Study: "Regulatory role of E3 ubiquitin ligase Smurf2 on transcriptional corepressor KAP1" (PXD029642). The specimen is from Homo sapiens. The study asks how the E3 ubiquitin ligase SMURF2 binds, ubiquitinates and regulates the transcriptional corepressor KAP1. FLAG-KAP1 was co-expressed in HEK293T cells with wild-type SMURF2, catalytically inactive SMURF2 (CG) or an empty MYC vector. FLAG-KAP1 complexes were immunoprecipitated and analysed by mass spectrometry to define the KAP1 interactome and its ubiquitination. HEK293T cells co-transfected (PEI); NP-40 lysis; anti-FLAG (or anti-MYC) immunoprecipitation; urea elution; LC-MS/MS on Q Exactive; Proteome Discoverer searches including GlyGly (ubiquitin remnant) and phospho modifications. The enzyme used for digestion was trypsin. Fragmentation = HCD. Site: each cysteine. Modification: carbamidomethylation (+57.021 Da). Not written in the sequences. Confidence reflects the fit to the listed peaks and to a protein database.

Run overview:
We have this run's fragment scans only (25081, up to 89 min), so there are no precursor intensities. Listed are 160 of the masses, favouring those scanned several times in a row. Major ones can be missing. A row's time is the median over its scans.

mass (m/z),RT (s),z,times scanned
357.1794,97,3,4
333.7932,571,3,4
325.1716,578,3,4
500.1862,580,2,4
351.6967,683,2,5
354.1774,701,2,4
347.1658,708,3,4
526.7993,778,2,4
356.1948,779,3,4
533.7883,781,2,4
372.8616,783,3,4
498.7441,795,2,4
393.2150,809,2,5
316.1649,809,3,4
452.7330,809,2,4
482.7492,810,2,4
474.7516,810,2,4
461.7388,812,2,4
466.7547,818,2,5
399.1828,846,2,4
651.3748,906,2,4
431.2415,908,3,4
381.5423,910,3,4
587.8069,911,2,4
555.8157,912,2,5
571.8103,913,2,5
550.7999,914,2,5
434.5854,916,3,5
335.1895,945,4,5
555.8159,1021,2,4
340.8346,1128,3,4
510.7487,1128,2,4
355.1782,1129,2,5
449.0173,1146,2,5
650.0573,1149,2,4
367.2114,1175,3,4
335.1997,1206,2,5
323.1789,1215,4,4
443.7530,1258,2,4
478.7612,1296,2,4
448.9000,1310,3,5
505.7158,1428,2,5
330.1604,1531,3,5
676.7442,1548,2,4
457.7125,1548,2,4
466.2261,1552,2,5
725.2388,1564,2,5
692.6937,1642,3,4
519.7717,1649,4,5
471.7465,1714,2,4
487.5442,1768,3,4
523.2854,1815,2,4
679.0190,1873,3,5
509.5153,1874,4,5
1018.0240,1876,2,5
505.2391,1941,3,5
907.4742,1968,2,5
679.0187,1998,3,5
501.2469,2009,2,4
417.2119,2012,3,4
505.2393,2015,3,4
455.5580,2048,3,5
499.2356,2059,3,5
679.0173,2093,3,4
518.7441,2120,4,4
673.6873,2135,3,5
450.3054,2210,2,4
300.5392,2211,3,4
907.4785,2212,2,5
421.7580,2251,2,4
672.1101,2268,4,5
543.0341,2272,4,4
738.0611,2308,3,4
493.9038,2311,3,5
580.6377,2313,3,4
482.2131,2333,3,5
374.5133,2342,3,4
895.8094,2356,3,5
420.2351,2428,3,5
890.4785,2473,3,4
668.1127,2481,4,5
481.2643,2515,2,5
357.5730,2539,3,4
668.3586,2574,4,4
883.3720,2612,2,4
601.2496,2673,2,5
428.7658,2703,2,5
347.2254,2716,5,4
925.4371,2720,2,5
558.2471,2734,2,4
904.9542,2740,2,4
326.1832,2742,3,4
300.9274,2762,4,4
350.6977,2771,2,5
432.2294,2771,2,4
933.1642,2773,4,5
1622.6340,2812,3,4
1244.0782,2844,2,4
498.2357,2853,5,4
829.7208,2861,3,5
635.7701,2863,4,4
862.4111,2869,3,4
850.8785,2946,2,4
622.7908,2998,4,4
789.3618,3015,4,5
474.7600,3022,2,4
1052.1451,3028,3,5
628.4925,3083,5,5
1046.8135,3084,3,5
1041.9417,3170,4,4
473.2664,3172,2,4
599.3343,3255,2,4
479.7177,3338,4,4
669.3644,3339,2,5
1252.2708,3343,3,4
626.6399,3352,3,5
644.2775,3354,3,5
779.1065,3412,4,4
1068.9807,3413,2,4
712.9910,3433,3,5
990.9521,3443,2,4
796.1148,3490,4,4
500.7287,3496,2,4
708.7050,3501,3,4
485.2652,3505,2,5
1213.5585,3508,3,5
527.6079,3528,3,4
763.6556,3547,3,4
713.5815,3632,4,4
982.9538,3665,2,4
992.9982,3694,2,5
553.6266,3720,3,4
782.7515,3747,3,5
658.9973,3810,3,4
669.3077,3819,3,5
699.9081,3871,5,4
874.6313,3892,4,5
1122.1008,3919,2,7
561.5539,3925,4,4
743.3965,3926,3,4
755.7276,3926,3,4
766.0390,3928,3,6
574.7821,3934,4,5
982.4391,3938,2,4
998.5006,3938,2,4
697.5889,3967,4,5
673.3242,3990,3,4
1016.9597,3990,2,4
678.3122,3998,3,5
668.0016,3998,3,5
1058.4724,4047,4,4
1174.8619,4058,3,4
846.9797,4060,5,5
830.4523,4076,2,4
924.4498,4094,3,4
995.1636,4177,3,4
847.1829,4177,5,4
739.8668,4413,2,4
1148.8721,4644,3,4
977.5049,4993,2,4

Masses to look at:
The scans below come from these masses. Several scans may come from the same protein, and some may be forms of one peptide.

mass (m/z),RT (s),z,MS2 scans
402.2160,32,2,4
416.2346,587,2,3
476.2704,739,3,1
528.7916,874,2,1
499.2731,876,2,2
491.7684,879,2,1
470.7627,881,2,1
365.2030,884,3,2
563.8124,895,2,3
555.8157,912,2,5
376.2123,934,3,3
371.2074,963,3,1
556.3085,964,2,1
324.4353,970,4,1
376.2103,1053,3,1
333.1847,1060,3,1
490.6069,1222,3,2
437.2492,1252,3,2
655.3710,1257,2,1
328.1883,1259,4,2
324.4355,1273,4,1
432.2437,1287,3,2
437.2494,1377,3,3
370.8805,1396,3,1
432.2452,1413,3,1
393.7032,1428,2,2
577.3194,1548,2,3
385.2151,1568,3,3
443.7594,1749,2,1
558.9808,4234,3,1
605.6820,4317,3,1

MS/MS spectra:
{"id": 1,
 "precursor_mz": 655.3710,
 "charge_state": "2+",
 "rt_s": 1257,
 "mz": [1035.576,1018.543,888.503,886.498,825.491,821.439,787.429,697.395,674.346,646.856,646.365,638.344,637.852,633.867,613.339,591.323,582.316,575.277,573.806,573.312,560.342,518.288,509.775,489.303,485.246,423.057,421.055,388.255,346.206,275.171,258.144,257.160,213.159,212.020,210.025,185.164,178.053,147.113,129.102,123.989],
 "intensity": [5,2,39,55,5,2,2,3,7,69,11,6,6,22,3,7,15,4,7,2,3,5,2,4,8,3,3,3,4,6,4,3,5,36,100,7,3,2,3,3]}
Peptide: (+43.01)-RLGDKHATLQK [65%]
Marked peaks: 129.102 -> y1-H2O, 147.113 -> y1, 257.160 -> y2-H2O, 258.144 -> y2-NH3, 275.171 -> y2, 388.255 -> y3, 485.246 -> b4, 489.303 -> y4, 509.775 -> b9-NH3++, 518.288 -> b9++, 560.342 -> y5, 573.312 -> b10-H2O++, 573.806 -> b10-NH3++, 582.316 -> b10++, 613.339 -> b5, 646.365 -> precursor-H2O++, 646.856 -> precursor-NH3++, 697.395 -> y6, 821.439 -> b7, 825.491 -> y7, 1018.543 -> b9-NH3, 1035.576 -> b9

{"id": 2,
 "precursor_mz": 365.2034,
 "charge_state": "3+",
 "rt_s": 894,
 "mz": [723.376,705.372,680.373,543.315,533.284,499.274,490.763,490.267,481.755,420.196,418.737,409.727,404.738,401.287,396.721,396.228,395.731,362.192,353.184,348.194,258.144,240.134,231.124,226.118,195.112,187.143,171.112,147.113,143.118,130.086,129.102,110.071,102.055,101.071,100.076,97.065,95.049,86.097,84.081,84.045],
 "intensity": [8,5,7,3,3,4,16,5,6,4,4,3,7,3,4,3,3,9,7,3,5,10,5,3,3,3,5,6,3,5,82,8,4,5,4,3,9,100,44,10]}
Peptide: LGDKHATLQ(-17.03)K [90%]
Marked peaks: 84.081 -> imm K-NH3, 86.097 -> imm L/I, 110.071 -> imm H, 129.102 -> y1-H2O, 130.086 -> y1-NH3, 143.118 -> a2, 147.113 -> y1, 171.112 -> b2, 240.134 -> y2-H2O, 258.144 -> y2, 353.184 -> b7-H2O++, 362.192 -> b7++, 395.731 -> y7-H2O++, 396.228 -> b4-H2O, 404.738 -> y7++, 409.727 -> b8-H2O++, 418.737 -> b8++, 481.755 -> y9-H2O++, 490.763 -> y9++, 533.284 -> b5-H2O, 543.315 -> y5, 680.373 -> y6, 705.372 -> b7-H2O, 723.376 -> b7

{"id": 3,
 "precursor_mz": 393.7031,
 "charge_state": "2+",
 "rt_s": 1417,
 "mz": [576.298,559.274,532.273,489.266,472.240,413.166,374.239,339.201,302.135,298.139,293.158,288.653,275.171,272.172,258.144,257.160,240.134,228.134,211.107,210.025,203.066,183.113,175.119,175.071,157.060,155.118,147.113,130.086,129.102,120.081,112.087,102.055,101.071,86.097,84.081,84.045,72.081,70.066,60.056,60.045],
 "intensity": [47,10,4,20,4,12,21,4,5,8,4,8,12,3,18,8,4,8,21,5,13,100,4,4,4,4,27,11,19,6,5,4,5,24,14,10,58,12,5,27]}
Peptide: (-17.03)-QVSDVQK [99%]
Marked peaks: 60.045 -> imm S, 72.081 -> imm V, 84.045 -> a1, 84.081 -> imm K-NH3, 101.071 -> imm Q, 129.102 -> y1-H2O, 130.086 -> y1-NH3, 147.113 -> y1, 175.071 -> int(SD-CO), 183.113 -> a2, 203.066 -> int(SD), 211.107 -> b2, 228.134 -> int(VQ), 257.160 -> y2-H2O, 258.144 -> y2-NH3, 275.171 -> y2, 288.653 -> y5++, 298.139 -> b3, 302.135 -> int(VSD), 374.239 -> y3, 413.166 -> b4, 472.240 -> y4-NH3, 489.266 -> y4, 559.274 -> y5-NH3, 576.298 -> y5

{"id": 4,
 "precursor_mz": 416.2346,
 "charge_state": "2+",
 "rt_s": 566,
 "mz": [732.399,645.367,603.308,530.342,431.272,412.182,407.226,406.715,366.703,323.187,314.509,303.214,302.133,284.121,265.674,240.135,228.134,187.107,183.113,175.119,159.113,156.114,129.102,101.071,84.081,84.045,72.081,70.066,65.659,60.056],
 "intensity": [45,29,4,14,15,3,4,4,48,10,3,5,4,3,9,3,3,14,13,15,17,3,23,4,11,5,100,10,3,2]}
Peptide: VSDVQKR [90%]
Marked peaks: 72.081 -> imm V, 84.045 -> imm Q-NH3, 84.081 -> imm K-NH3, 101.071 -> imm Q, 159.113 -> a2, 175.119 -> y1, 187.107 -> b2, 228.134 -> int(VQ), 265.674 -> y4++, 284.121 -> b3-H2O, 302.133 -> b3, 303.214 -> y2, 323.187 -> y5++, 366.703 -> y6++, 431.272 -> y3, 530.342 -> y4, 645.367 -> y5, 732.399 -> y6

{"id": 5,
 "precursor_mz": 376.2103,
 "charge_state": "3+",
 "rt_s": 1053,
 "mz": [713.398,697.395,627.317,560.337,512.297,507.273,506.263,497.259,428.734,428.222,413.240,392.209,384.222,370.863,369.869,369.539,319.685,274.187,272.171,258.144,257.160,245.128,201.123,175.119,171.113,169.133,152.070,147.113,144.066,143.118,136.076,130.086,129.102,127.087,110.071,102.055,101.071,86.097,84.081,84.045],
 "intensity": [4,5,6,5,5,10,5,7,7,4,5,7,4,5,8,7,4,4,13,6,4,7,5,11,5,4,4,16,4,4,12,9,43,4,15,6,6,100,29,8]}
Against scan 2, this peptide measures about 33.02 Da heavier. The peaks in common include scan 2's b2 and y1. Shifted by that mass, divided by the ion's charge: that scan's y6 to 713.398, y9++ to 507.273.
Peptide: LGDKH(+15.99)ATLQK [70%]
Marked peaks: 84.045 -> imm Q-NH3, 84.081 -> imm K-NH3, 86.097 -> imm L/I, 101.071 -> imm Q, 110.071 -> imm H, 129.102 -> y1-H2O, 130.086 -> y1-NH3, 143.118 -> a2, 147.113 -> y1, 171.113 -> b2, 257.160 -> y2-H2O, 258.144 -> a3, 507.273 -> y9++, 560.337 -> y5, 713.398 -> y6

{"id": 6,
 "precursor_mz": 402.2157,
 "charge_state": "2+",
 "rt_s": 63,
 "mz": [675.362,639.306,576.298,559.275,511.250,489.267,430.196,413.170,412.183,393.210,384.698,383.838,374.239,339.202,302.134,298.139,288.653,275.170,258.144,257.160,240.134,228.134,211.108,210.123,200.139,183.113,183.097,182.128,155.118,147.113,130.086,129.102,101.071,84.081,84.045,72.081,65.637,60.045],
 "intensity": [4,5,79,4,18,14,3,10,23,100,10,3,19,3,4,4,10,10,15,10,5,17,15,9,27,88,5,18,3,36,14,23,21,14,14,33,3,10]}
Relative to scan 3, this peptide measures about 17.03 Da heavier. The peaks in common include that scan's y1, y2, y3, y4, y5 and y5++. Moved by the same mass: that scan's b2 to 228.134, b4 to 430.196.
Peptide: QVSDVQK [99%]
Marked peaks: 60.045 -> imm S, 72.081 -> imm V, 84.045 -> imm Q-NH3, 84.081 -> imm K-NH3, 101.071 -> a1, 129.102 -> y1-H2O, 130.086 -> y1-NH3, 147.113 -> y1, 200.139 -> a2, 210.123 -> b2-H2O, 211.108 -> b2-NH3, 228.134 -> b2, 257.160 -> y2-H2O, 258.144 -> y2-NH3, 275.170 -> y2, 288.653 -> y5++, 298.139 -> b3-NH3, 302.134 -> int(VSD), 374.239 -> y3, 393.210 -> precursor-H2O++, 412.183 -> b4-H2O, 413.170 -> b4-NH3, 430.196 -> b4, 489.267 -> y4, 511.250 -> b5-H2O, 559.275 -> y5-NH3, 576.298 -> y5, 639.306 -> b6-H2O, 675.362 -> y6

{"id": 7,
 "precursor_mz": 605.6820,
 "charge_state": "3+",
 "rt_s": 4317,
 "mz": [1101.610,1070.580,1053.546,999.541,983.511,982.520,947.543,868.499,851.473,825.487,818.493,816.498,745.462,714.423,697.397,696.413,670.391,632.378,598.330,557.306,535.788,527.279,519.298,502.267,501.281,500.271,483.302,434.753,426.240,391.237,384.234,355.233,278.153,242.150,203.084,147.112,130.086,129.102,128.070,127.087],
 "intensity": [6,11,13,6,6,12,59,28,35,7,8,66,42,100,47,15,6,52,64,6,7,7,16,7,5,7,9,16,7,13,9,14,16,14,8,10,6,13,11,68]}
Peptide: RVQVDVK(+43.01)MAILQIMK [90%]
Marked peaks: 129.102 -> y1-H2O, 130.086 -> y1-NH3, 147.112 -> y1, 203.084 -> int(MA), 242.150 -> int(LQ), 278.153 -> y2, 355.233 -> int(ILQ), 384.234 -> b3, 391.237 -> y3, 426.240 -> b7-NH3++, 434.753 -> b7++, 483.302 -> b4, 500.271 -> b8++, 501.281 -> y4-H2O, 502.267 -> y4-NH3, 519.298 -> y4, 527.279 -> b9-NH3++, 535.788 -> b9++, 598.330 -> b5, 632.378 -> y5, 697.397 -> b6, 745.462 -> y6, 816.498 -> y7, 851.473 -> b7-NH3, 868.499 -> b7, 947.543 -> y8, 982.520 -> b8-NH3, 999.541 -> b8, 1053.546 -> b9-NH3, 1070.580 -> b9, 1101.610 -> y9-NH3

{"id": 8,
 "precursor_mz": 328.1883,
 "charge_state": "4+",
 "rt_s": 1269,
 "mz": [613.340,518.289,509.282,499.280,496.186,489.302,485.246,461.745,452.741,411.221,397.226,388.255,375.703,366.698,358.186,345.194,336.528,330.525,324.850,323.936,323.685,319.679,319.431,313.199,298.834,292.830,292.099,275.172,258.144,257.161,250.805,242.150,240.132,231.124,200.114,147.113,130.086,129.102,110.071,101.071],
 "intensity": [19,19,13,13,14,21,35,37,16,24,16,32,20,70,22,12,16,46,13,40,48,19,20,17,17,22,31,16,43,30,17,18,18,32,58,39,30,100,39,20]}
Peptide: (+43.01)-RLGDKHATLQK [80%]
Marked peaks: 101.071 -> imm Q, 110.071 -> imm H, 129.102 -> y1-H2O, 130.086 -> y1-NH3, 147.113 -> y1, 200.114 -> b1, 242.150 -> int(LQ), 250.805 -> b6+++, 257.161 -> y2-H2O, 258.144 -> y2-NH3, 275.172 -> y2, 313.199 -> b2, 323.685 -> precursor-H2O++++, 323.936 -> precursor-H2O++++ isotope, 366.698 -> b6-H2O++, 375.703 -> b6++, 388.255 -> y3, 411.221 -> b7++, 452.741 -> b8-H2O++, 461.745 -> b8++, 485.246 -> b4, 489.302 -> y4, 509.282 -> b9-H2O++, 518.289 -> b9++, 613.340 -> b5

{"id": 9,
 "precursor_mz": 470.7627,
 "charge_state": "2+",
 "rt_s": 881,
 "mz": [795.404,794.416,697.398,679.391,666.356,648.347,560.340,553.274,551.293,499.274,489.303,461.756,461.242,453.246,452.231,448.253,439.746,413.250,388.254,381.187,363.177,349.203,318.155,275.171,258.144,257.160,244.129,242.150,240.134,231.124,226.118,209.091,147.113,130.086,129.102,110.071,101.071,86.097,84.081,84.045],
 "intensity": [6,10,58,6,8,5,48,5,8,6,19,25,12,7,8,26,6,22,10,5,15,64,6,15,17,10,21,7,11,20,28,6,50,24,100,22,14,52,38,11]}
Peptide: DKHATLQK [99%]
Marked peaks: 84.045 -> imm Q-NH3, 84.081 -> imm K-NH3, 86.097 -> imm L/I, 101.071 -> imm Q, 110.071 -> imm H, 129.102 -> y1-H2O, 130.086 -> y1-NH3, 147.113 -> y1, 226.118 -> b2-H2O, 242.150 -> int(LQ), 244.129 -> b2, 257.160 -> y2-H2O, 258.144 -> y2-NH3, 275.171 -> y2, 349.203 -> y6++, 363.177 -> b3-H2O, 381.187 -> b3, 388.254 -> y3, 413.250 -> y7++, 461.756 -> precursor-H2O++, 489.303 -> y4, 553.274 -> b5, 560.340 -> y5, 648.347 -> b6-H2O, 666.356 -> b6, 679.391 -> y6-H2O, 697.398 -> y6, 794.416 -> b7

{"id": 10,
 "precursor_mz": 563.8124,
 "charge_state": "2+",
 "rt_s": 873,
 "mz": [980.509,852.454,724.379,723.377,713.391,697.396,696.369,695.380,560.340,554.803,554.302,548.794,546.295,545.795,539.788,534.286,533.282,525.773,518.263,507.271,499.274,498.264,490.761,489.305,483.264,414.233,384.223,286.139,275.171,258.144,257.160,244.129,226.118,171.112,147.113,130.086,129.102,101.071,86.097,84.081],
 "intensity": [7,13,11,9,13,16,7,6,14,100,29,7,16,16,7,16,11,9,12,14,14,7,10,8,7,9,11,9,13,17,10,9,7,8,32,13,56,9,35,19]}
Against scan 2, this peptide measures about 33.02 Da heavier. Shared peaks include that scan's b2 and y1. Moved by the same mass, divided by the ion's charge: that scan's y6 to 713.391, y9++ to 507.271.
Peptide: LGDKH(+15.99)ATLQK [90%]
Marked peaks: 84.081 -> imm K-NH3, 86.097 -> imm L/I, 101.071 -> imm Q, 129.102 -> y1-H2O, 130.086 -> y1-NH3, 147.113 -> y1, 171.112 -> b2, 244.129 -> int(DK), 257.160 -> y2-H2O, 258.144 -> a3, 275.171 -> y2, 286.139 -> b3, 414.233 -> b4, 489.305 -> y4, 490.761 -> b9++, 498.264 -> y9-H2O++, 507.271 -> y9++, 554.803 -> precursor-H2O++, 560.340 -> y5, 695.380 -> y6-H2O, 696.369 -> y6-NH3, 713.391 -> y6, 852.454 -> b8, 980.509 -> b9

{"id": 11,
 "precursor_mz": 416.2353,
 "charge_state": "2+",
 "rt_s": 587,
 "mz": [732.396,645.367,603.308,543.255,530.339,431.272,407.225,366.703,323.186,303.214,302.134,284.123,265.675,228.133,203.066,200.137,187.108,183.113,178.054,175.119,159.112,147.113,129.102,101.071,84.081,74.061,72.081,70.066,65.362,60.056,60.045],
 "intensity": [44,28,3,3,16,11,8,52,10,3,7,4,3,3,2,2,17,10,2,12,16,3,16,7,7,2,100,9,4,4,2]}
The same precursor as scan 4 and at about the same time. Recurring here: that scan's y2, y3, y4, y4++, y5, y5++, y6 and y6++.
Peptide: VSDVQKR [99%]
Marked peaks: 60.045 -> imm S, 72.081 -> imm V, 84.081 -> imm K-NH3, 101.071 -> imm Q, 159.112 -> a2, 175.119 -> y1, 187.108 -> b2, 200.137 -> int(VQ-CO), 203.066 -> int(SD), 228.133 -> int(VQ), 265.675 -> y4++, 284.123 -> b3-H2O, 302.134 -> b3, 303.214 -> y2, 323.186 -> y5++, 366.703 -> y6++, 407.225 -> precursor-H2O++, 431.272 -> y3, 530.339 -> y4, 645.367 -> y5, 732.396 -> y6

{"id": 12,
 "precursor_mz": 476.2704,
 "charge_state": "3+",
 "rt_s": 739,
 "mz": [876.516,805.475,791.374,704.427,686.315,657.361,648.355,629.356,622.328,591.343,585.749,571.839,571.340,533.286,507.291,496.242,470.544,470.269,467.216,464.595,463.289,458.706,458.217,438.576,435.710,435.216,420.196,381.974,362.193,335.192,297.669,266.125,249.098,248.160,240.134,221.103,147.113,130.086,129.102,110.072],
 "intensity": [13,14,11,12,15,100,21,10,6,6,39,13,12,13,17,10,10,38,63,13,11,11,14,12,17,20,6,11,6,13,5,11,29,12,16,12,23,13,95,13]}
Against scan 2, the neutral mass is about 333.20 Da heavier. The peaks in common include scan 2's b7++ and y1. Shifted by that mass, divided by the ion's charge: that scan's y2 to 591.343 (y5 here), y5 to 876.516 (y8 here), y7++ to 571.340 (y10++ here), y9++ to 657.361 (y12++ here).
Peptide: LGDKHATLQKSTK [99%]
Marked peaks: 110.072 -> imm H, 129.102 -> y1-H2O, 130.086 -> y1-NH3, 147.113 -> y1, 248.160 -> y2, 335.192 -> y3, 362.193 -> b7++, 438.576 -> y12+++, 463.289 -> y4, 470.269 -> precursor-H2O+++, 507.291 -> y9++, 533.286 -> b5-H2O, 571.340 -> y10++, 571.839 -> y10++ isotope, 591.343 -> y5, 622.328 -> b6, 648.355 -> y12-H2O++, 657.361 -> y12++, 704.427 -> y6, 805.475 -> y7, 876.516 -> y8

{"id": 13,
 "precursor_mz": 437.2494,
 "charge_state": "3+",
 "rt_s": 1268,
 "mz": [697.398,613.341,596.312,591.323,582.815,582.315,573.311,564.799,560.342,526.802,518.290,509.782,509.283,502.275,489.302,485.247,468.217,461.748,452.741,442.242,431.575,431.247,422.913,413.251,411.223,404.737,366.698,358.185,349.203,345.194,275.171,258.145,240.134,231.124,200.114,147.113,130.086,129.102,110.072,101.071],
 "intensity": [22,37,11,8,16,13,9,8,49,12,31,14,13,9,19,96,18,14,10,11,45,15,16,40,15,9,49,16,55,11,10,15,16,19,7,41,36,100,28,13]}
Compared with scan 9, the neutral mass is about 369.22 Da heavier. Shared peaks include scan 9's y1, y2, y4, y5, y6, y6++ and y7++. Shifted by that mass: that scan's b2 to 613.341 (b5 here).
Peptide: (+43.01)-RLGDKHATLQK [85%]
Marked peaks: 101.071 -> imm Q, 110.072 -> imm H, 129.102 -> y1-H2O, 130.086 -> y1-NH3, 147.113 -> y1, 200.114 -> b1, 258.145 -> y2-NH3, 275.171 -> y2, 349.203 -> y6++, 366.698 -> b6-H2O++, 404.737 -> y7-NH3++, 411.223 -> b7++, 413.251 -> y7++, 431.247 -> precursor-H2O+++, 431.575 -> precursor-NH3+++, 452.741 -> b8-H2O++, 461.748 -> b8++, 468.217 -> b4-NH3, 485.247 -> b4, 489.302 -> y4, 509.283 -> b9-H2O++, 509.782 -> b9-H2O++ isotope, 518.290 -> b9++, 560.342 -> y5, 573.311 -> b10-H2O++, 582.315 -> b10++, 582.815 -> b10++ isotope, 596.312 -> b5-NH3, 613.341 -> b5, 697.398 -> y6

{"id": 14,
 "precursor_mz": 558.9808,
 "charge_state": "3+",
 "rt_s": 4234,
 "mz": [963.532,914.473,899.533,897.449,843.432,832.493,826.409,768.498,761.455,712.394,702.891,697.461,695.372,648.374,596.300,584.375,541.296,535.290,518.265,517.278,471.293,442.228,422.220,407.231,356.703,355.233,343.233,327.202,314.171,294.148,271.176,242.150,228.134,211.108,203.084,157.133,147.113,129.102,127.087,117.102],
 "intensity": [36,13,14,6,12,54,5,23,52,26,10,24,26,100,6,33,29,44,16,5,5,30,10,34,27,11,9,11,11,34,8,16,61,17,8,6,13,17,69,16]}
Peptide: VQVDVK(+43.01)MAILQIM(+15.99)K [90%]
Marked peaks: 129.102 -> y1-H2O, 147.113 -> y1, 203.084 -> int(MA), 211.108 -> b2-NH3, 228.134 -> b2, 242.150 -> int(LQ), 271.176 -> int(VK(+43.01)), 294.148 -> y2, 314.171 -> int(VDV), 327.202 -> b3, 343.233 -> y3-CH4SO, 355.233 -> int(ILQ), 356.703 -> b6++, 407.231 -> y3, 422.220 -> b7++, 442.228 -> b4, 471.293 -> y4-CH4SO, 517.278 -> y4-H2O, 518.265 -> y4-NH3, 535.290 -> y4, 541.296 -> b5, 584.375 -> y5-CH4SO, 648.374 -> y5, 695.372 -> b6-NH3, 697.461 -> y6-CH4SO, 712.394 -> b6, 761.455 -> y6, 768.498 -> y7-CH4SO, 826.409 -> b7-NH3, 832.493 -> y7, 843.432 -> b7, 897.449 -> b8-NH3, 899.533 -> y8-CH4SO, 914.473 -> b8, 963.532 -> y8

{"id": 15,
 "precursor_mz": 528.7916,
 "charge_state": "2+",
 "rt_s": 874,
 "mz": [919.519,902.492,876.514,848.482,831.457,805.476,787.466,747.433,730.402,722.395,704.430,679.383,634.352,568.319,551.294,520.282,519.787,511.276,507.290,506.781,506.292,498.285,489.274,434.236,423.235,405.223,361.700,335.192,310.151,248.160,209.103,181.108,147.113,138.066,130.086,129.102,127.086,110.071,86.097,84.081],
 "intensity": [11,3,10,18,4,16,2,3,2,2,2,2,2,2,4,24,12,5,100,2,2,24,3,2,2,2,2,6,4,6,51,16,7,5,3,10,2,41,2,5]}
Compared with scan 12, the neutral mass is about 370.22 Da lighter. Shared peaks include scan 12's y1, y2 and y3. Moved by the same mass: scan 12's y8 to 506.292 (y4 here).
Peptide: HATLQK(+43.01)STK [90%]
Marked peaks: 84.081 -> imm K-NH3, 86.097 -> imm L/I, 110.071 -> imm H, 129.102 -> y1-H2O, 130.086 -> y1-NH3, 147.113 -> y1, 181.108 -> a2, 209.103 -> b2, 248.160 -> y2, 310.151 -> b3, 335.192 -> y3, 361.700 -> b6++, 423.235 -> b4, 506.292 -> y4, 519.787 -> precursor-H2O++, 520.282 -> precursor-NH3++, 551.294 -> b5, 634.352 -> y5, 722.395 -> b6, 730.402 -> y6-NH3, 747.433 -> y6, 831.457 -> y7-NH3, 848.482 -> y7, 902.492 -> y8-NH3, 919.519 -> y8

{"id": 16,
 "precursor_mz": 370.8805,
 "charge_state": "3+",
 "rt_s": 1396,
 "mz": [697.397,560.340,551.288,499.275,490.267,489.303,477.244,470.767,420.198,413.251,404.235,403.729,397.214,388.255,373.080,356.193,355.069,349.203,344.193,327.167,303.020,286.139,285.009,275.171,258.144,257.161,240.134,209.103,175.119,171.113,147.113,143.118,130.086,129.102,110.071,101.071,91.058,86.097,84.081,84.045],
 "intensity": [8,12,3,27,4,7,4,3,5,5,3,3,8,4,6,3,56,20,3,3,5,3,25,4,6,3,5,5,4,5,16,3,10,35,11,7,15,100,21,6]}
Compared with scan 10, the neutral mass is about 15.99 Da lighter. Recurring here: that scan's b2, b3, y1, y2, y4 and y5. Shifted by that mass, divided by the ion's charge: that scan's y6 to 697.397, y9++ to 499.275.
Peptide: LGDKHATLQK [99%]
Marked peaks: 84.045 -> imm Q-NH3, 84.081 -> imm K-NH3, 86.097 -> imm L/I, 101.071 -> imm Q, 110.071 -> imm H, 129.102 -> y1-H2O, 130.086 -> y1-NH3, 143.118 -> a2, 147.113 -> y1, 171.113 -> b2, 209.103 -> int(HA), 257.161 -> y2-H2O, 258.144 -> a3, 275.171 -> y2, 286.139 -> b3, 349.203 -> y6++, 388.255 -> y3, 413.251 -> y7++, 470.767 -> y8++, 489.303 -> y4, 490.267 -> y9-H2O++, 499.275 -> y9++, 551.288 -> b5, 560.340 -> y5, 697.397 -> y6

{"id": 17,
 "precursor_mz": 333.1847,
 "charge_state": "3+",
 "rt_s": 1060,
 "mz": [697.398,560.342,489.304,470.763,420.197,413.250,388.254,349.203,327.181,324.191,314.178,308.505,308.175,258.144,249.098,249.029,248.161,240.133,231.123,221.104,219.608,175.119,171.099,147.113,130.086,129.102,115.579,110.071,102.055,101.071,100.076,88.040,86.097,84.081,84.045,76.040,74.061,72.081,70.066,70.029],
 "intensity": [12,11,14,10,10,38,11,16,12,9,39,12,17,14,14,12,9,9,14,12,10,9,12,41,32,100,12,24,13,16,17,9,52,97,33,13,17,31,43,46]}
Against scan 9, this peptide measures about 57.02 Da heavier. The peaks in common include scan 9's y1, y3, y4, y5, y6, y6++ and y7++.
Peptide: GDKHATLQK [99%]
Marked peaks: 74.061 -> y1++, 84.045 -> imm Q-NH3, 84.081 -> imm K-NH3, 86.097 -> imm L/I, 88.040 -> imm D, 101.071 -> imm Q, 110.071 -> imm H, 129.102 -> y1-H2O, 130.086 -> y1-NH3, 147.113 -> y1, 219.608 -> b4++, 258.144 -> y2-NH3, 314.178 -> y8+++, 327.181 -> precursor-H2O+++, 349.203 -> y6++, 388.254 -> y3, 413.250 -> y7++, 420.197 -> b4-H2O, 470.763 -> y8++, 489.304 -> y4, 560.342 -> y5, 697.398 -> y6

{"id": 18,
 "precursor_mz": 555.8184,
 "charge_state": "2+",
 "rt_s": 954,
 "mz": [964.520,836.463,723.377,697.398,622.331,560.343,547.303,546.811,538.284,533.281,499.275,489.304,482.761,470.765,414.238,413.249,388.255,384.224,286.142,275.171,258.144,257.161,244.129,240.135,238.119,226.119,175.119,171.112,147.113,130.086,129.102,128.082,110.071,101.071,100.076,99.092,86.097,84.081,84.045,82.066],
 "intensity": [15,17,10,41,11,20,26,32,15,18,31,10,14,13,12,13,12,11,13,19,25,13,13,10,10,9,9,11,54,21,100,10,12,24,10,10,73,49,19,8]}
The same neutral mass as scan 16, in a different charge state, but 7 min earlier. The peaks in common include that scan's y2, y3, y4, y5, y6, y7++, y8++ and y9++.
Peptide: LGDKHATLQK [99%]
Marked peaks: 84.045 -> imm Q-NH3, 84.081 -> imm K-NH3, 86.097 -> imm L/I, 101.071 -> imm Q, 110.071 -> imm H, 129.102 -> y1-H2O, 130.086 -> y1-NH3, 147.113 -> y1, 171.112 -> b2, 244.129 -> int(DK), 257.161 -> y2-H2O, 258.144 -> a3, 275.171 -> y2, 286.142 -> b3, 388.255 -> y3, 413.249 -> y7++, 414.238 -> b4, 470.765 -> y8++, 482.761 -> b9++, 489.304 -> y4, 499.275 -> y9++, 533.281 -> b5-H2O, 546.811 -> precursor-H2O++, 547.303 -> precursor-NH3++, 560.343 -> y5, 622.331 -> b6, 697.398 -> y6, 723.377 -> b7, 836.463 -> b8, 964.520 -> b9

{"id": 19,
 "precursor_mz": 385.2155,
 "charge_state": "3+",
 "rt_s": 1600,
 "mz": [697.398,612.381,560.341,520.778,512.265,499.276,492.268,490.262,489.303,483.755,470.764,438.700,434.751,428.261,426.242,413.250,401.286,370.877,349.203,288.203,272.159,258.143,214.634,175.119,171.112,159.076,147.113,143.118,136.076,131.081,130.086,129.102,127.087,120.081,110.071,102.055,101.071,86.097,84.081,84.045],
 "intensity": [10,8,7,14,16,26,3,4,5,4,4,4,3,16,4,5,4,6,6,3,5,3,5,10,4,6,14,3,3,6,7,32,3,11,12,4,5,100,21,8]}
Relative to scan 18, this peptide measures about 43.00 Da heavier. Recurring here: that scan's b2, y1, y4, y5 and y6. Shifted by that mass, divided by the ion's charge: that scan's y7++ to 434.751, y8++ to 492.268, y9++ to 520.778.
Peptide: LGDK(+43.01)HATLQK [75%] or (+43.01)-LGDKHATLQK [10%]
These differ only in where the modification sits.
Marked peaks (best match): 84.045 -> imm Q-NH3, 84.081 -> imm K-NH3, 86.097 -> imm L/I, 101.071 -> imm Q, 110.071 -> imm H, 129.102 -> y1-H2O, 130.086 -> y1-NH3, 143.118 -> a2, 147.113 -> y1, 171.112 -> b2, 258.143 -> a3, 272.159 -> y5-NH3++, 349.203 -> y6++, 426.242 -> y7-NH3++, 434.751 -> y7++, 483.755 -> y8-NH3++, 489.303 -> y4, 492.268 -> y8++, 512.265 -> y9-NH3++, 520.778 -> y9++, 560.341 -> y5, 697.398 -> y6

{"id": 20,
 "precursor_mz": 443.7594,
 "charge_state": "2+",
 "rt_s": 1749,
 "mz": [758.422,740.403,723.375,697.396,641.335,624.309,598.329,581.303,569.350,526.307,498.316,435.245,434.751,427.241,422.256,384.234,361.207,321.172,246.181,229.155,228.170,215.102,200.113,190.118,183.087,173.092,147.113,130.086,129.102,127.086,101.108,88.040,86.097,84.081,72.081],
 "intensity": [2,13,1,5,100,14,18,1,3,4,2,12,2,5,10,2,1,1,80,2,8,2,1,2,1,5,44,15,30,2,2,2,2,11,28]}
Peptide: (+43.01)-RVQVDVK [90%]
Marked peaks: 72.081 -> imm V, 84.081 -> imm K-NH3, 88.040 -> imm D, 101.108 -> imm K, 129.102 -> y1-H2O, 130.086 -> y1-NH3, 147.113 -> y1, 200.113 -> b1, 215.102 -> int(VD), 228.170 -> y2-H2O, 229.155 -> y2-NH3, 246.181 -> y2, 321.172 -> b5++, 361.207 -> y3, 427.241 -> b3, 434.751 -> precursor-H2O++, 435.245 -> precursor-NH3++, 498.316 -> a4, 526.307 -> b4, 624.309 -> b5-NH3, 641.335 -> b5, 723.375 -> b6-NH3, 740.403 -> b6

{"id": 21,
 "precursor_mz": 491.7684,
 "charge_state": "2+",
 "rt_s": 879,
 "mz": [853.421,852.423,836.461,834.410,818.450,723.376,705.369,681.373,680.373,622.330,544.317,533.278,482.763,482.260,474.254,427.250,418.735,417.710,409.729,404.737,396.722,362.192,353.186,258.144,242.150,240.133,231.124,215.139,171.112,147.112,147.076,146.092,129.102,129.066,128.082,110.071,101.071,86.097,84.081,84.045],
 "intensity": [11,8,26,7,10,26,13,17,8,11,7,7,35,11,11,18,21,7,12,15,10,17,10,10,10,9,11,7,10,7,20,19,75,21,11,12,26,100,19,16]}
Compared with scan 18, the neutral mass is about 128.10 Da lighter. Recurring here: that scan's b2, b6, b7 and b8. Shifted by that mass: that scan's y2 to 147.076 (y1 here).
Peptide: LGDKHATLQ [98%]
Marked peaks: 84.045 -> imm Q-NH3, 84.081 -> imm K-NH3, 86.097 -> imm L/I, 101.071 -> imm Q, 110.071 -> imm H, 129.066 -> y1-H2O, 147.076 -> y1, 171.112 -> b2, 215.139 -> int(TL), 242.150 -> y2-H2O, 258.144 -> a3, 353.186 -> b7-H2O++, 362.192 -> b7++, 409.729 -> b8-H2O++, 418.735 -> b8++, 482.763 -> precursor-H2O++, 533.278 -> b5-H2O, 622.330 -> b6, 680.373 -> y6-NH3, 705.369 -> b7-H2O, 723.376 -> b7, 818.450 -> b8-H2O, 836.461 -> b8, 852.423 -> y8-NH3

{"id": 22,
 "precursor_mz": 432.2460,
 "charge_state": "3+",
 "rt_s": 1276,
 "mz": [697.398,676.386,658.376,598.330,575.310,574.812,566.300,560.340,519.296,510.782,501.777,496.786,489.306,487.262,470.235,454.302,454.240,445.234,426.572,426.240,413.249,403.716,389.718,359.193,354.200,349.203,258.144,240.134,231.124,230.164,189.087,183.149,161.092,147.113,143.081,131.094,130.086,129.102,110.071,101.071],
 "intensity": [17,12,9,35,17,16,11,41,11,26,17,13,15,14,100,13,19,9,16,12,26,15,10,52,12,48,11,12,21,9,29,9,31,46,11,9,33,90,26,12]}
Relative to scan 13, this peptide measures about 15.01 Da lighter. The peaks in common include scan 13's y1, y4, y5, y6, y6++ and y7++. Moved by the same mass, divided by the ion's charge: scan 13's b4 to 470.235, b5 to 598.330, b7++ to 403.716, b8++ to 454.240, b9++ to 510.782.
Peptide: (+27.99)-RLGDKHATLQK [85%]
Marked peaks: 101.071 -> imm Q, 110.071 -> imm H, 129.102 -> y1-H2O, 130.086 -> y1-NH3, 147.113 -> y1, 258.144 -> y2-NH3, 349.203 -> y6++, 359.193 -> b6-H2O++, 403.716 -> b7++, 413.249 -> y7++, 426.240 -> precursor-H2O+++, 426.572 -> precursor-NH3+++, 445.234 -> b8-H2O++, 454.240 -> b8++, 470.235 -> b4, 489.306 -> y4, 501.777 -> b9-H2O++, 510.782 -> b9++, 560.340 -> y5, 566.300 -> b10-NH3++, 574.812 -> b10++, 575.310 -> b10++ isotope, 598.330 -> b5, 697.398 -> y6

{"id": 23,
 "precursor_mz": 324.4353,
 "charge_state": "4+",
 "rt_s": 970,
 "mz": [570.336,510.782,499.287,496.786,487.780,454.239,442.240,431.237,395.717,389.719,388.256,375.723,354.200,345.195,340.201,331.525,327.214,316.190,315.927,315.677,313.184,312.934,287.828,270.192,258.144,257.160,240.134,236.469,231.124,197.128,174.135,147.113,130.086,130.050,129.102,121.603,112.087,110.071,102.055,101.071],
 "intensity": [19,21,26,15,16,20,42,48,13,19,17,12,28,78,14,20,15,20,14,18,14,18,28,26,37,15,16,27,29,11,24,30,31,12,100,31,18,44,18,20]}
The same neutral mass as scan 22, in a different charge state, but 5 min earlier. A modification may sit on another residue here, which would move the fragments between the two sites. Recurring here: that scan's b8++, b9++ and y1.
Peptide: RLGDKHAT(+27.99)LQK [90%]
Marked peaks: 101.071 -> imm Q, 110.071 -> imm H, 112.087 -> imm R-NH3, 129.102 -> y1-H2O, 130.086 -> y1-NH3, 147.113 -> y1, 236.469 -> b6+++, 257.160 -> y2-H2O, 258.144 -> y2-NH3, 270.192 -> b2, 327.214 -> b3, 345.195 -> b6-H2O++, 354.200 -> b6++, 388.256 -> y3, 389.719 -> b7++, 442.240 -> b4, 454.239 -> b8++, 499.287 -> y4-H2O, 510.782 -> b9++, 570.336 -> b5

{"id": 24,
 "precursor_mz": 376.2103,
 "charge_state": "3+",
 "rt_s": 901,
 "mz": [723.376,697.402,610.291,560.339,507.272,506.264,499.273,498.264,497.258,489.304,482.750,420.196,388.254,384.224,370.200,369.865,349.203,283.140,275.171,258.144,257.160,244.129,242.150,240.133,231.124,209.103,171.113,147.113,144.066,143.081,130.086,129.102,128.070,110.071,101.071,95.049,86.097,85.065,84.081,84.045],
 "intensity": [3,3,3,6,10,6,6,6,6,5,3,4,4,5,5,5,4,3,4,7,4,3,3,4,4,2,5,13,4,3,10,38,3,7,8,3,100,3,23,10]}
The same neutral mass and time as scan 10, whose b2, y2, y4, y5 and y9++ are here too. So it is probably the same peptide, although on its own this scan gives no match.
Peptide: unidentified

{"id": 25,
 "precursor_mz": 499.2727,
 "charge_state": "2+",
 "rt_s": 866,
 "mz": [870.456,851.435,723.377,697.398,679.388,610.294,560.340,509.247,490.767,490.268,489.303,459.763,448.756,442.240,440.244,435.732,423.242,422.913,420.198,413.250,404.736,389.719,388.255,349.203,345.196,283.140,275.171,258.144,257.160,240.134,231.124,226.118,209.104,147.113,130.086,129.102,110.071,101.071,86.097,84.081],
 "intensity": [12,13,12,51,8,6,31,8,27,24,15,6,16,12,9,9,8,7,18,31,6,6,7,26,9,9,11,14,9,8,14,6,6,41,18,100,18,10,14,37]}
The same neutral mass as scan 17, at another charge, but 3 min earlier. Recurring here: that scan's y1, y3, y4, y5, y6, y6++ and y7++.
Peptide: GDKHATLQK [99%]
Marked peaks: 84.081 -> imm K-NH3, 86.097 -> imm L/I, 101.071 -> imm Q, 110.071 -> imm H, 129.102 -> y1-H2O, 130.086 -> y1-NH3, 147.113 -> y1, 209.104 -> int(HA), 257.160 -> y2-H2O, 258.144 -> y2-NH3, 275.171 -> y2, 283.140 -> b3-H2O, 349.203 -> y6++, 388.255 -> y3, 404.736 -> y7-NH3++, 413.250 -> y7++, 420.198 -> b4-H2O, 489.303 -> y4, 490.268 -> precursor-H2O++, 490.767 -> precursor-H2O++ isotope, 509.247 -> b5, 560.340 -> y5, 610.294 -> b6, 679.388 -> y6-H2O, 697.398 -> y6, 723.377 -> b7, 851.435 -> b8

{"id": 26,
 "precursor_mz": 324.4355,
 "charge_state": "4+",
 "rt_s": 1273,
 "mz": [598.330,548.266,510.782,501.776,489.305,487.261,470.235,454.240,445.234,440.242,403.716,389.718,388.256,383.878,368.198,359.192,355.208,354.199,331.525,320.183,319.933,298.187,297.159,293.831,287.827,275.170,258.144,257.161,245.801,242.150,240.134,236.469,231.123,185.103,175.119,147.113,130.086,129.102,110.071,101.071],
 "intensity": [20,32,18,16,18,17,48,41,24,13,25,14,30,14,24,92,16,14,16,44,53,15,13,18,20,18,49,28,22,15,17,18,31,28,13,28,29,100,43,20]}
Same precursor as scan 23, but 5 min later. A modification may sit on another residue here, which would move the fragments between the two sites. Shared peaks include that scan's b8++, b9++, y1 and y3.
Peptide: (+27.99)-RLGDKHATLQK [85%]
Marked peaks: 101.071 -> imm Q, 110.071 -> imm H, 129.102 -> y1-H2O, 130.086 -> y1-NH3, 147.113 -> y1, 185.103 -> b1, 242.150 -> int(LQ), 245.801 -> b6+++, 257.161 -> y2-H2O, 258.144 -> y2-NH3, 275.170 -> y2, 298.187 -> b2, 319.933 -> precursor-H2O++++, 320.183 -> precursor-H2O++++ isotope, 355.208 -> b3, 359.192 -> b6-H2O++, 368.198 -> b6++, 388.256 -> y3, 403.716 -> b7++, 445.234 -> b8-H2O++, 454.240 -> b8++, 470.235 -> b4, 489.305 -> y4, 501.776 -> b9-H2O++, 510.782 -> b9++, 598.330 -> b5

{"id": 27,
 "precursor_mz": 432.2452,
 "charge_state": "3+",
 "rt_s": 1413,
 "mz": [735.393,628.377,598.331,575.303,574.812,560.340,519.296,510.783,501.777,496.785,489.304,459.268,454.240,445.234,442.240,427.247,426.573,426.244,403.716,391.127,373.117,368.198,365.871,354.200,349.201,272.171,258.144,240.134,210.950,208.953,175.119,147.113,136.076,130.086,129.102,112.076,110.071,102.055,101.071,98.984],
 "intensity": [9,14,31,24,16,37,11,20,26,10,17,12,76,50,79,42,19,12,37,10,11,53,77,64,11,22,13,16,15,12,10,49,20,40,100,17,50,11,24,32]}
Same neutral mass as scan 26, at another charge, but 2 min later. A modification may sit on another residue here, which would move the fragments between the two sites. The peaks in common include that scan's b5, b6++, b7++, b8++, b9++, y1 and y4.
Peptide: RLGDK(+27.99)HATLQK [85%]
Marked peaks: 101.071 -> imm Q, 110.071 -> imm H, 129.102 -> y1-H2O, 130.086 -> y1-NH3, 147.113 -> y1, 258.144 -> y2-NH3, 349.201 -> y6++, 368.198 -> b6++, 403.716 -> b7++, 426.244 -> precursor-H2O+++, 426.573 -> precursor-NH3+++, 427.247 -> y7++, 442.240 -> b4, 445.234 -> b8-H2O++, 454.240 -> b8++, 489.304 -> y4, 501.777 -> b9-H2O++, 510.783 -> b9++, 560.340 -> y5, 574.812 -> b10++, 598.331 -> b5, 735.393 -> b6

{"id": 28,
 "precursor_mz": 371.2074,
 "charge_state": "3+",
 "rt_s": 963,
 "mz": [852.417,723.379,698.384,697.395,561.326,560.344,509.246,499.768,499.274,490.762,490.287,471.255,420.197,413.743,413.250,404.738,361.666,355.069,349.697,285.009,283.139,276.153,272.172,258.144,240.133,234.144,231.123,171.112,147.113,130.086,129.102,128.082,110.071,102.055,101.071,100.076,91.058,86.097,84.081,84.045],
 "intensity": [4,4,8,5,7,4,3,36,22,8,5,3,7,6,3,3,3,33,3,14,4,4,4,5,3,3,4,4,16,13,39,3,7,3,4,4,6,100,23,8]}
Against scan 18, this peptide measures about 0.98 Da heavier. Shared peaks include scan 18's b2, b7 and y1. Moved by the same mass, divided by the ion's charge: scan 18's y2 to 276.153, y4 to 490.287, y5 to 561.326, y6 to 698.384, y7++ to 413.743.
Peptide: LGDKHATLQ(+0.98)K [99%]
Marked peaks: 84.081 -> imm K-NH3, 86.097 -> imm L/I, 110.071 -> imm H, 129.102 -> y1-H2O, 130.086 -> y1-NH3, 147.113 -> y1, 171.112 -> b2, 258.144 -> a3, 276.153 -> y2, 349.697 -> y6++, 404.738 -> y7-H2O++, 413.743 -> y7++, 471.255 -> y8++, 490.287 -> y4, 490.762 -> y9-H2O++, 499.768 -> y9++, 561.326 -> y5, 698.384 -> y6, 723.379 -> b7

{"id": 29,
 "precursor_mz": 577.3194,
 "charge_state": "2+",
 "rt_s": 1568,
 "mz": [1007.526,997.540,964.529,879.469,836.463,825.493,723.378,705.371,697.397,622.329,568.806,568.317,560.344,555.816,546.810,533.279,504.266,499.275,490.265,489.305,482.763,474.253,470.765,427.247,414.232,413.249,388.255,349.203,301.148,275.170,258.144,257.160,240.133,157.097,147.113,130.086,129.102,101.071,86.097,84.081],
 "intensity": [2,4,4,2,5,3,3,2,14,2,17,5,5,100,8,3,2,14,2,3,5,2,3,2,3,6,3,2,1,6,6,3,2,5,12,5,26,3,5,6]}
Compared with scan 18, the neutral mass is about 43.00 Da heavier. The peaks in common include scan 18's y2, y3, y4, y5, y6, y7++, y8++ and y9++. Shifted by that mass, divided by the ion's charge: that scan's b8 to 879.469, b9 to 1007.526, b9++ to 504.266.
Peptide: (+43.01)-LGDKHATLQK [90%]
Marked peaks: 84.081 -> imm K-NH3, 86.097 -> imm L/I, 101.071 -> imm Q, 129.102 -> a1, 130.086 -> y1-NH3, 147.113 -> y1, 157.097 -> b1, 257.160 -> y2-H2O, 258.144 -> y2-NH3, 275.170 -> y2, 301.148 -> a3, 349.203 -> y6++, 388.255 -> y3, 413.249 -> y7++, 414.232 -> int(ATLQ), 470.765 -> y8++, 489.305 -> y4, 490.265 -> y9-H2O++, 499.275 -> y9++, 504.266 -> b9++, 560.344 -> y5, 568.317 -> precursor-H2O++, 568.806 -> precursor-NH3++, 697.397 -> y6, 825.493 -> y7, 879.469 -> b8, 997.540 -> y9, 1007.526 -> b9

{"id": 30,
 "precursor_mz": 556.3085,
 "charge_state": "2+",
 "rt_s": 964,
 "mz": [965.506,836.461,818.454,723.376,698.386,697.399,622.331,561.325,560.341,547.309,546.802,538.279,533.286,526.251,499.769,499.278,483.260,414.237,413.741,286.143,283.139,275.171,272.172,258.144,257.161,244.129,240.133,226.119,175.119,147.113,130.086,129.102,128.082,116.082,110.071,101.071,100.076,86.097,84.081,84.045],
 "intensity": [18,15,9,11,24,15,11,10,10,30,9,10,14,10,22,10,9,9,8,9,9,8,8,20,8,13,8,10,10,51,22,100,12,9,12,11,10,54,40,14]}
Same neutral mass as scan 28, at another charge and at about the same time. The peaks in common include scan 28's b7, y1, y5, y6, y7++ and y9++.
Peptide: LGDKHATLQ(+0.98)K [90%]
Marked peaks: 84.081 -> imm K-NH3, 86.097 -> imm L/I, 110.071 -> imm H, 129.102 -> y1-H2O, 130.086 -> y1-NH3, 147.113 -> y1, 244.129 -> int(DK), 258.144 -> a3, 286.143 -> b3, 413.741 -> y7++, 414.237 -> b4, 483.260 -> b9++, 499.769 -> y9++, 533.286 -> b5-H2O, 547.309 -> precursor-H2O++, 561.325 -> y5, 622.331 -> b6, 698.386 -> y6, 723.376 -> b7, 818.454 -> b8-H2O, 836.461 -> b8, 965.506 -> b9

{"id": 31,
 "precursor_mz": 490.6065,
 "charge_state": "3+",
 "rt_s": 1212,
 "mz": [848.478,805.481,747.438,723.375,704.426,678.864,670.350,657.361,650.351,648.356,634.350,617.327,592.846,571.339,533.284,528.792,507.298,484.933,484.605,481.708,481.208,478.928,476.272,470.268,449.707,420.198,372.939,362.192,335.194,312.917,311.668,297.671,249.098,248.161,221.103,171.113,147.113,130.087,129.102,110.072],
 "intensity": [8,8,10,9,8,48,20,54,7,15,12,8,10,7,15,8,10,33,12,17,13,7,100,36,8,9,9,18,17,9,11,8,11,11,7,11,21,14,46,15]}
Compared with scan 12, this peptide measures about 43.01 Da heavier. The peaks in common include scan 12's b7++, y1, y2 and y3. Moved by the same mass, divided by the ion's charge: that scan's y5 to 634.350, y6 to 747.438, y7 to 848.478, y9++ to 528.792, y10++ to 592.846.
Peptide: LGDKHATLQK(+43.01)STK [90%]
Marked peaks: 110.072 -> imm H, 129.102 -> y1-H2O, 130.087 -> y1-NH3, 147.113 -> y1, 171.113 -> b2, 248.161 -> y2, 311.668 -> b6++, 335.194 -> y3, 362.192 -> b7++, 484.605 -> precursor-H2O+++, 484.933 -> precursor-NH3+++, 528.792 -> y9++, 533.284 -> b5-H2O, 592.846 -> y10++, 617.327 -> y5-NH3, 634.350 -> y5, 650.351 -> y11++, 670.350 -> y12-NH3++, 678.864 -> y12++, 723.375 -> b7, 747.438 -> y6, 848.478 -> y7

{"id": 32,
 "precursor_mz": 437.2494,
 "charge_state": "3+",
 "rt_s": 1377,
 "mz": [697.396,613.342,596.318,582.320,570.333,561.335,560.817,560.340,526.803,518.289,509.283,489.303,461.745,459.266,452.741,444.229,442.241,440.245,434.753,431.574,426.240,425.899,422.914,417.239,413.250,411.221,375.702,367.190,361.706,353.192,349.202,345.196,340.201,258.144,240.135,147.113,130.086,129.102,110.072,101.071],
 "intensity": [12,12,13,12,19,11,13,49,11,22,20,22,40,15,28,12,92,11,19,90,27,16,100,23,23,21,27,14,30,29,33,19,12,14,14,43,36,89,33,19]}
The same precursor as scan 13, but 2 min later. A modification may sit on another residue here, which would move the fragments between the two sites. Shared peaks include scan 13's b8++, b9++, b10++, y1, y4, y5, y6 and y6++.
Peptide: RLGDK(+43.01)HATLQK [85%]
Marked peaks: 101.071 -> imm Q, 110.072 -> imm H, 129.102 -> y1-H2O, 130.086 -> y1-NH3, 147.113 -> y1, 258.144 -> y2-NH3, 340.201 -> y6-H2O++, 349.202 -> y6++, 367.190 -> b6-NH3++, 375.702 -> b6++, 411.221 -> b7++, 426.240 -> y7-NH3++, 431.574 -> precursor-NH3+++, 434.753 -> y7++, 442.241 -> b4, 452.741 -> b8-H2O++, 461.745 -> b8++, 489.303 -> y4, 509.283 -> b9-H2O++, 518.289 -> b9++, 560.340 -> y5, 582.320 -> b10++, 596.318 -> b5-NH3, 613.342 -> b5, 697.396 -> y6

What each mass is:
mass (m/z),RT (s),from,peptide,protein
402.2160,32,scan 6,QVSDVQK,TRIM28
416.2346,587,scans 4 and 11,VSDVQKR,TRIM28
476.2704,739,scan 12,LGDKHATLQKSTK,TRIM28
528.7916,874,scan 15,HATLQK(+43.01)STK,TRIM28
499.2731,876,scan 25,GDKHATLQK,TRIM28
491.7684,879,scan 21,LGDKHATLQ,TRIM28
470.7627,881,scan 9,DKHATLQK,TRIM28
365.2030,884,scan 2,LGDKHATLQ(-17.03)K,TRIM28
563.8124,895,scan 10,LGDKH(+15.99)ATLQK,TRIM28
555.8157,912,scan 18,LGDKHATLQK,TRIM28
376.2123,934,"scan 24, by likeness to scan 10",LGDKH(+15.99)ATLQK,TRIM28
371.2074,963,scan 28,LGDKHATLQ(+0.98)K,TRIM28
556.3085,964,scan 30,LGDKHATLQ(+0.98)K,TRIM28
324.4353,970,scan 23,RLGDKHAT(+27.99)LQK,TRIM28
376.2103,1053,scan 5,LGDKH(+15.99)ATLQK (uncertain),"TRIM28, if the peptide is right"
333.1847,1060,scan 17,GDKHATLQK,TRIM28
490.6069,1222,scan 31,LGDKHATLQK(+43.01)STK,TRIM28
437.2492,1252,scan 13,(+43.01)-RLGDKHATLQK,TRIM28
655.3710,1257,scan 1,(+43.01)-RLGDKHATLQK (uncertain),"TRIM28, if the peptide is right"
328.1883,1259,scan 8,(+43.01)-RLGDKHATLQK (uncertain),"TRIM28, if the peptide is right"
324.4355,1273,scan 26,(+27.99)-RLGDKHATLQK,TRIM28
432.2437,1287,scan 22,(+27.99)-RLGDKHATLQK,TRIM28
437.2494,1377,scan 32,RLGDK(+43.01)HATLQK,TRIM28
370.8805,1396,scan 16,LGDKHATLQK,TRIM28
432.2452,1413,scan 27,RLGDK(+27.99)HATLQK,TRIM28
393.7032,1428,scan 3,(-17.03)-QVSDVQK,TRIM28
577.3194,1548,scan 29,(+43.01)-LGDKHATLQK,TRIM28
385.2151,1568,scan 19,LGDK(+43.01)HATLQK (site uncertain),TRIM28
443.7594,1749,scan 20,(+43.01)-RVQVDVK,TRIM28
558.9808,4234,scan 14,VQVDVK(+43.01)MAILQIM(+15.99)K,TRIM28
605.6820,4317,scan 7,RVQVDVK(+43.01)MAILQIMK,TRIM28

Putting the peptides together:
- Scans 2, 3, 4, 6, 7, 9, 10, 11, 12, 13, 14, 15, 16, 17, 18, 19, 20, 21, 22, 23, 25, 26, 27, 28, 29, 30, 31 and 32: 12 peptides of Transcription intermediary factor 1-beta (TRIM28, Q13263). These scans cover residues 262-275 and 283-304 of its 835 residues. Scans 1, 5 and 8 may belong here too.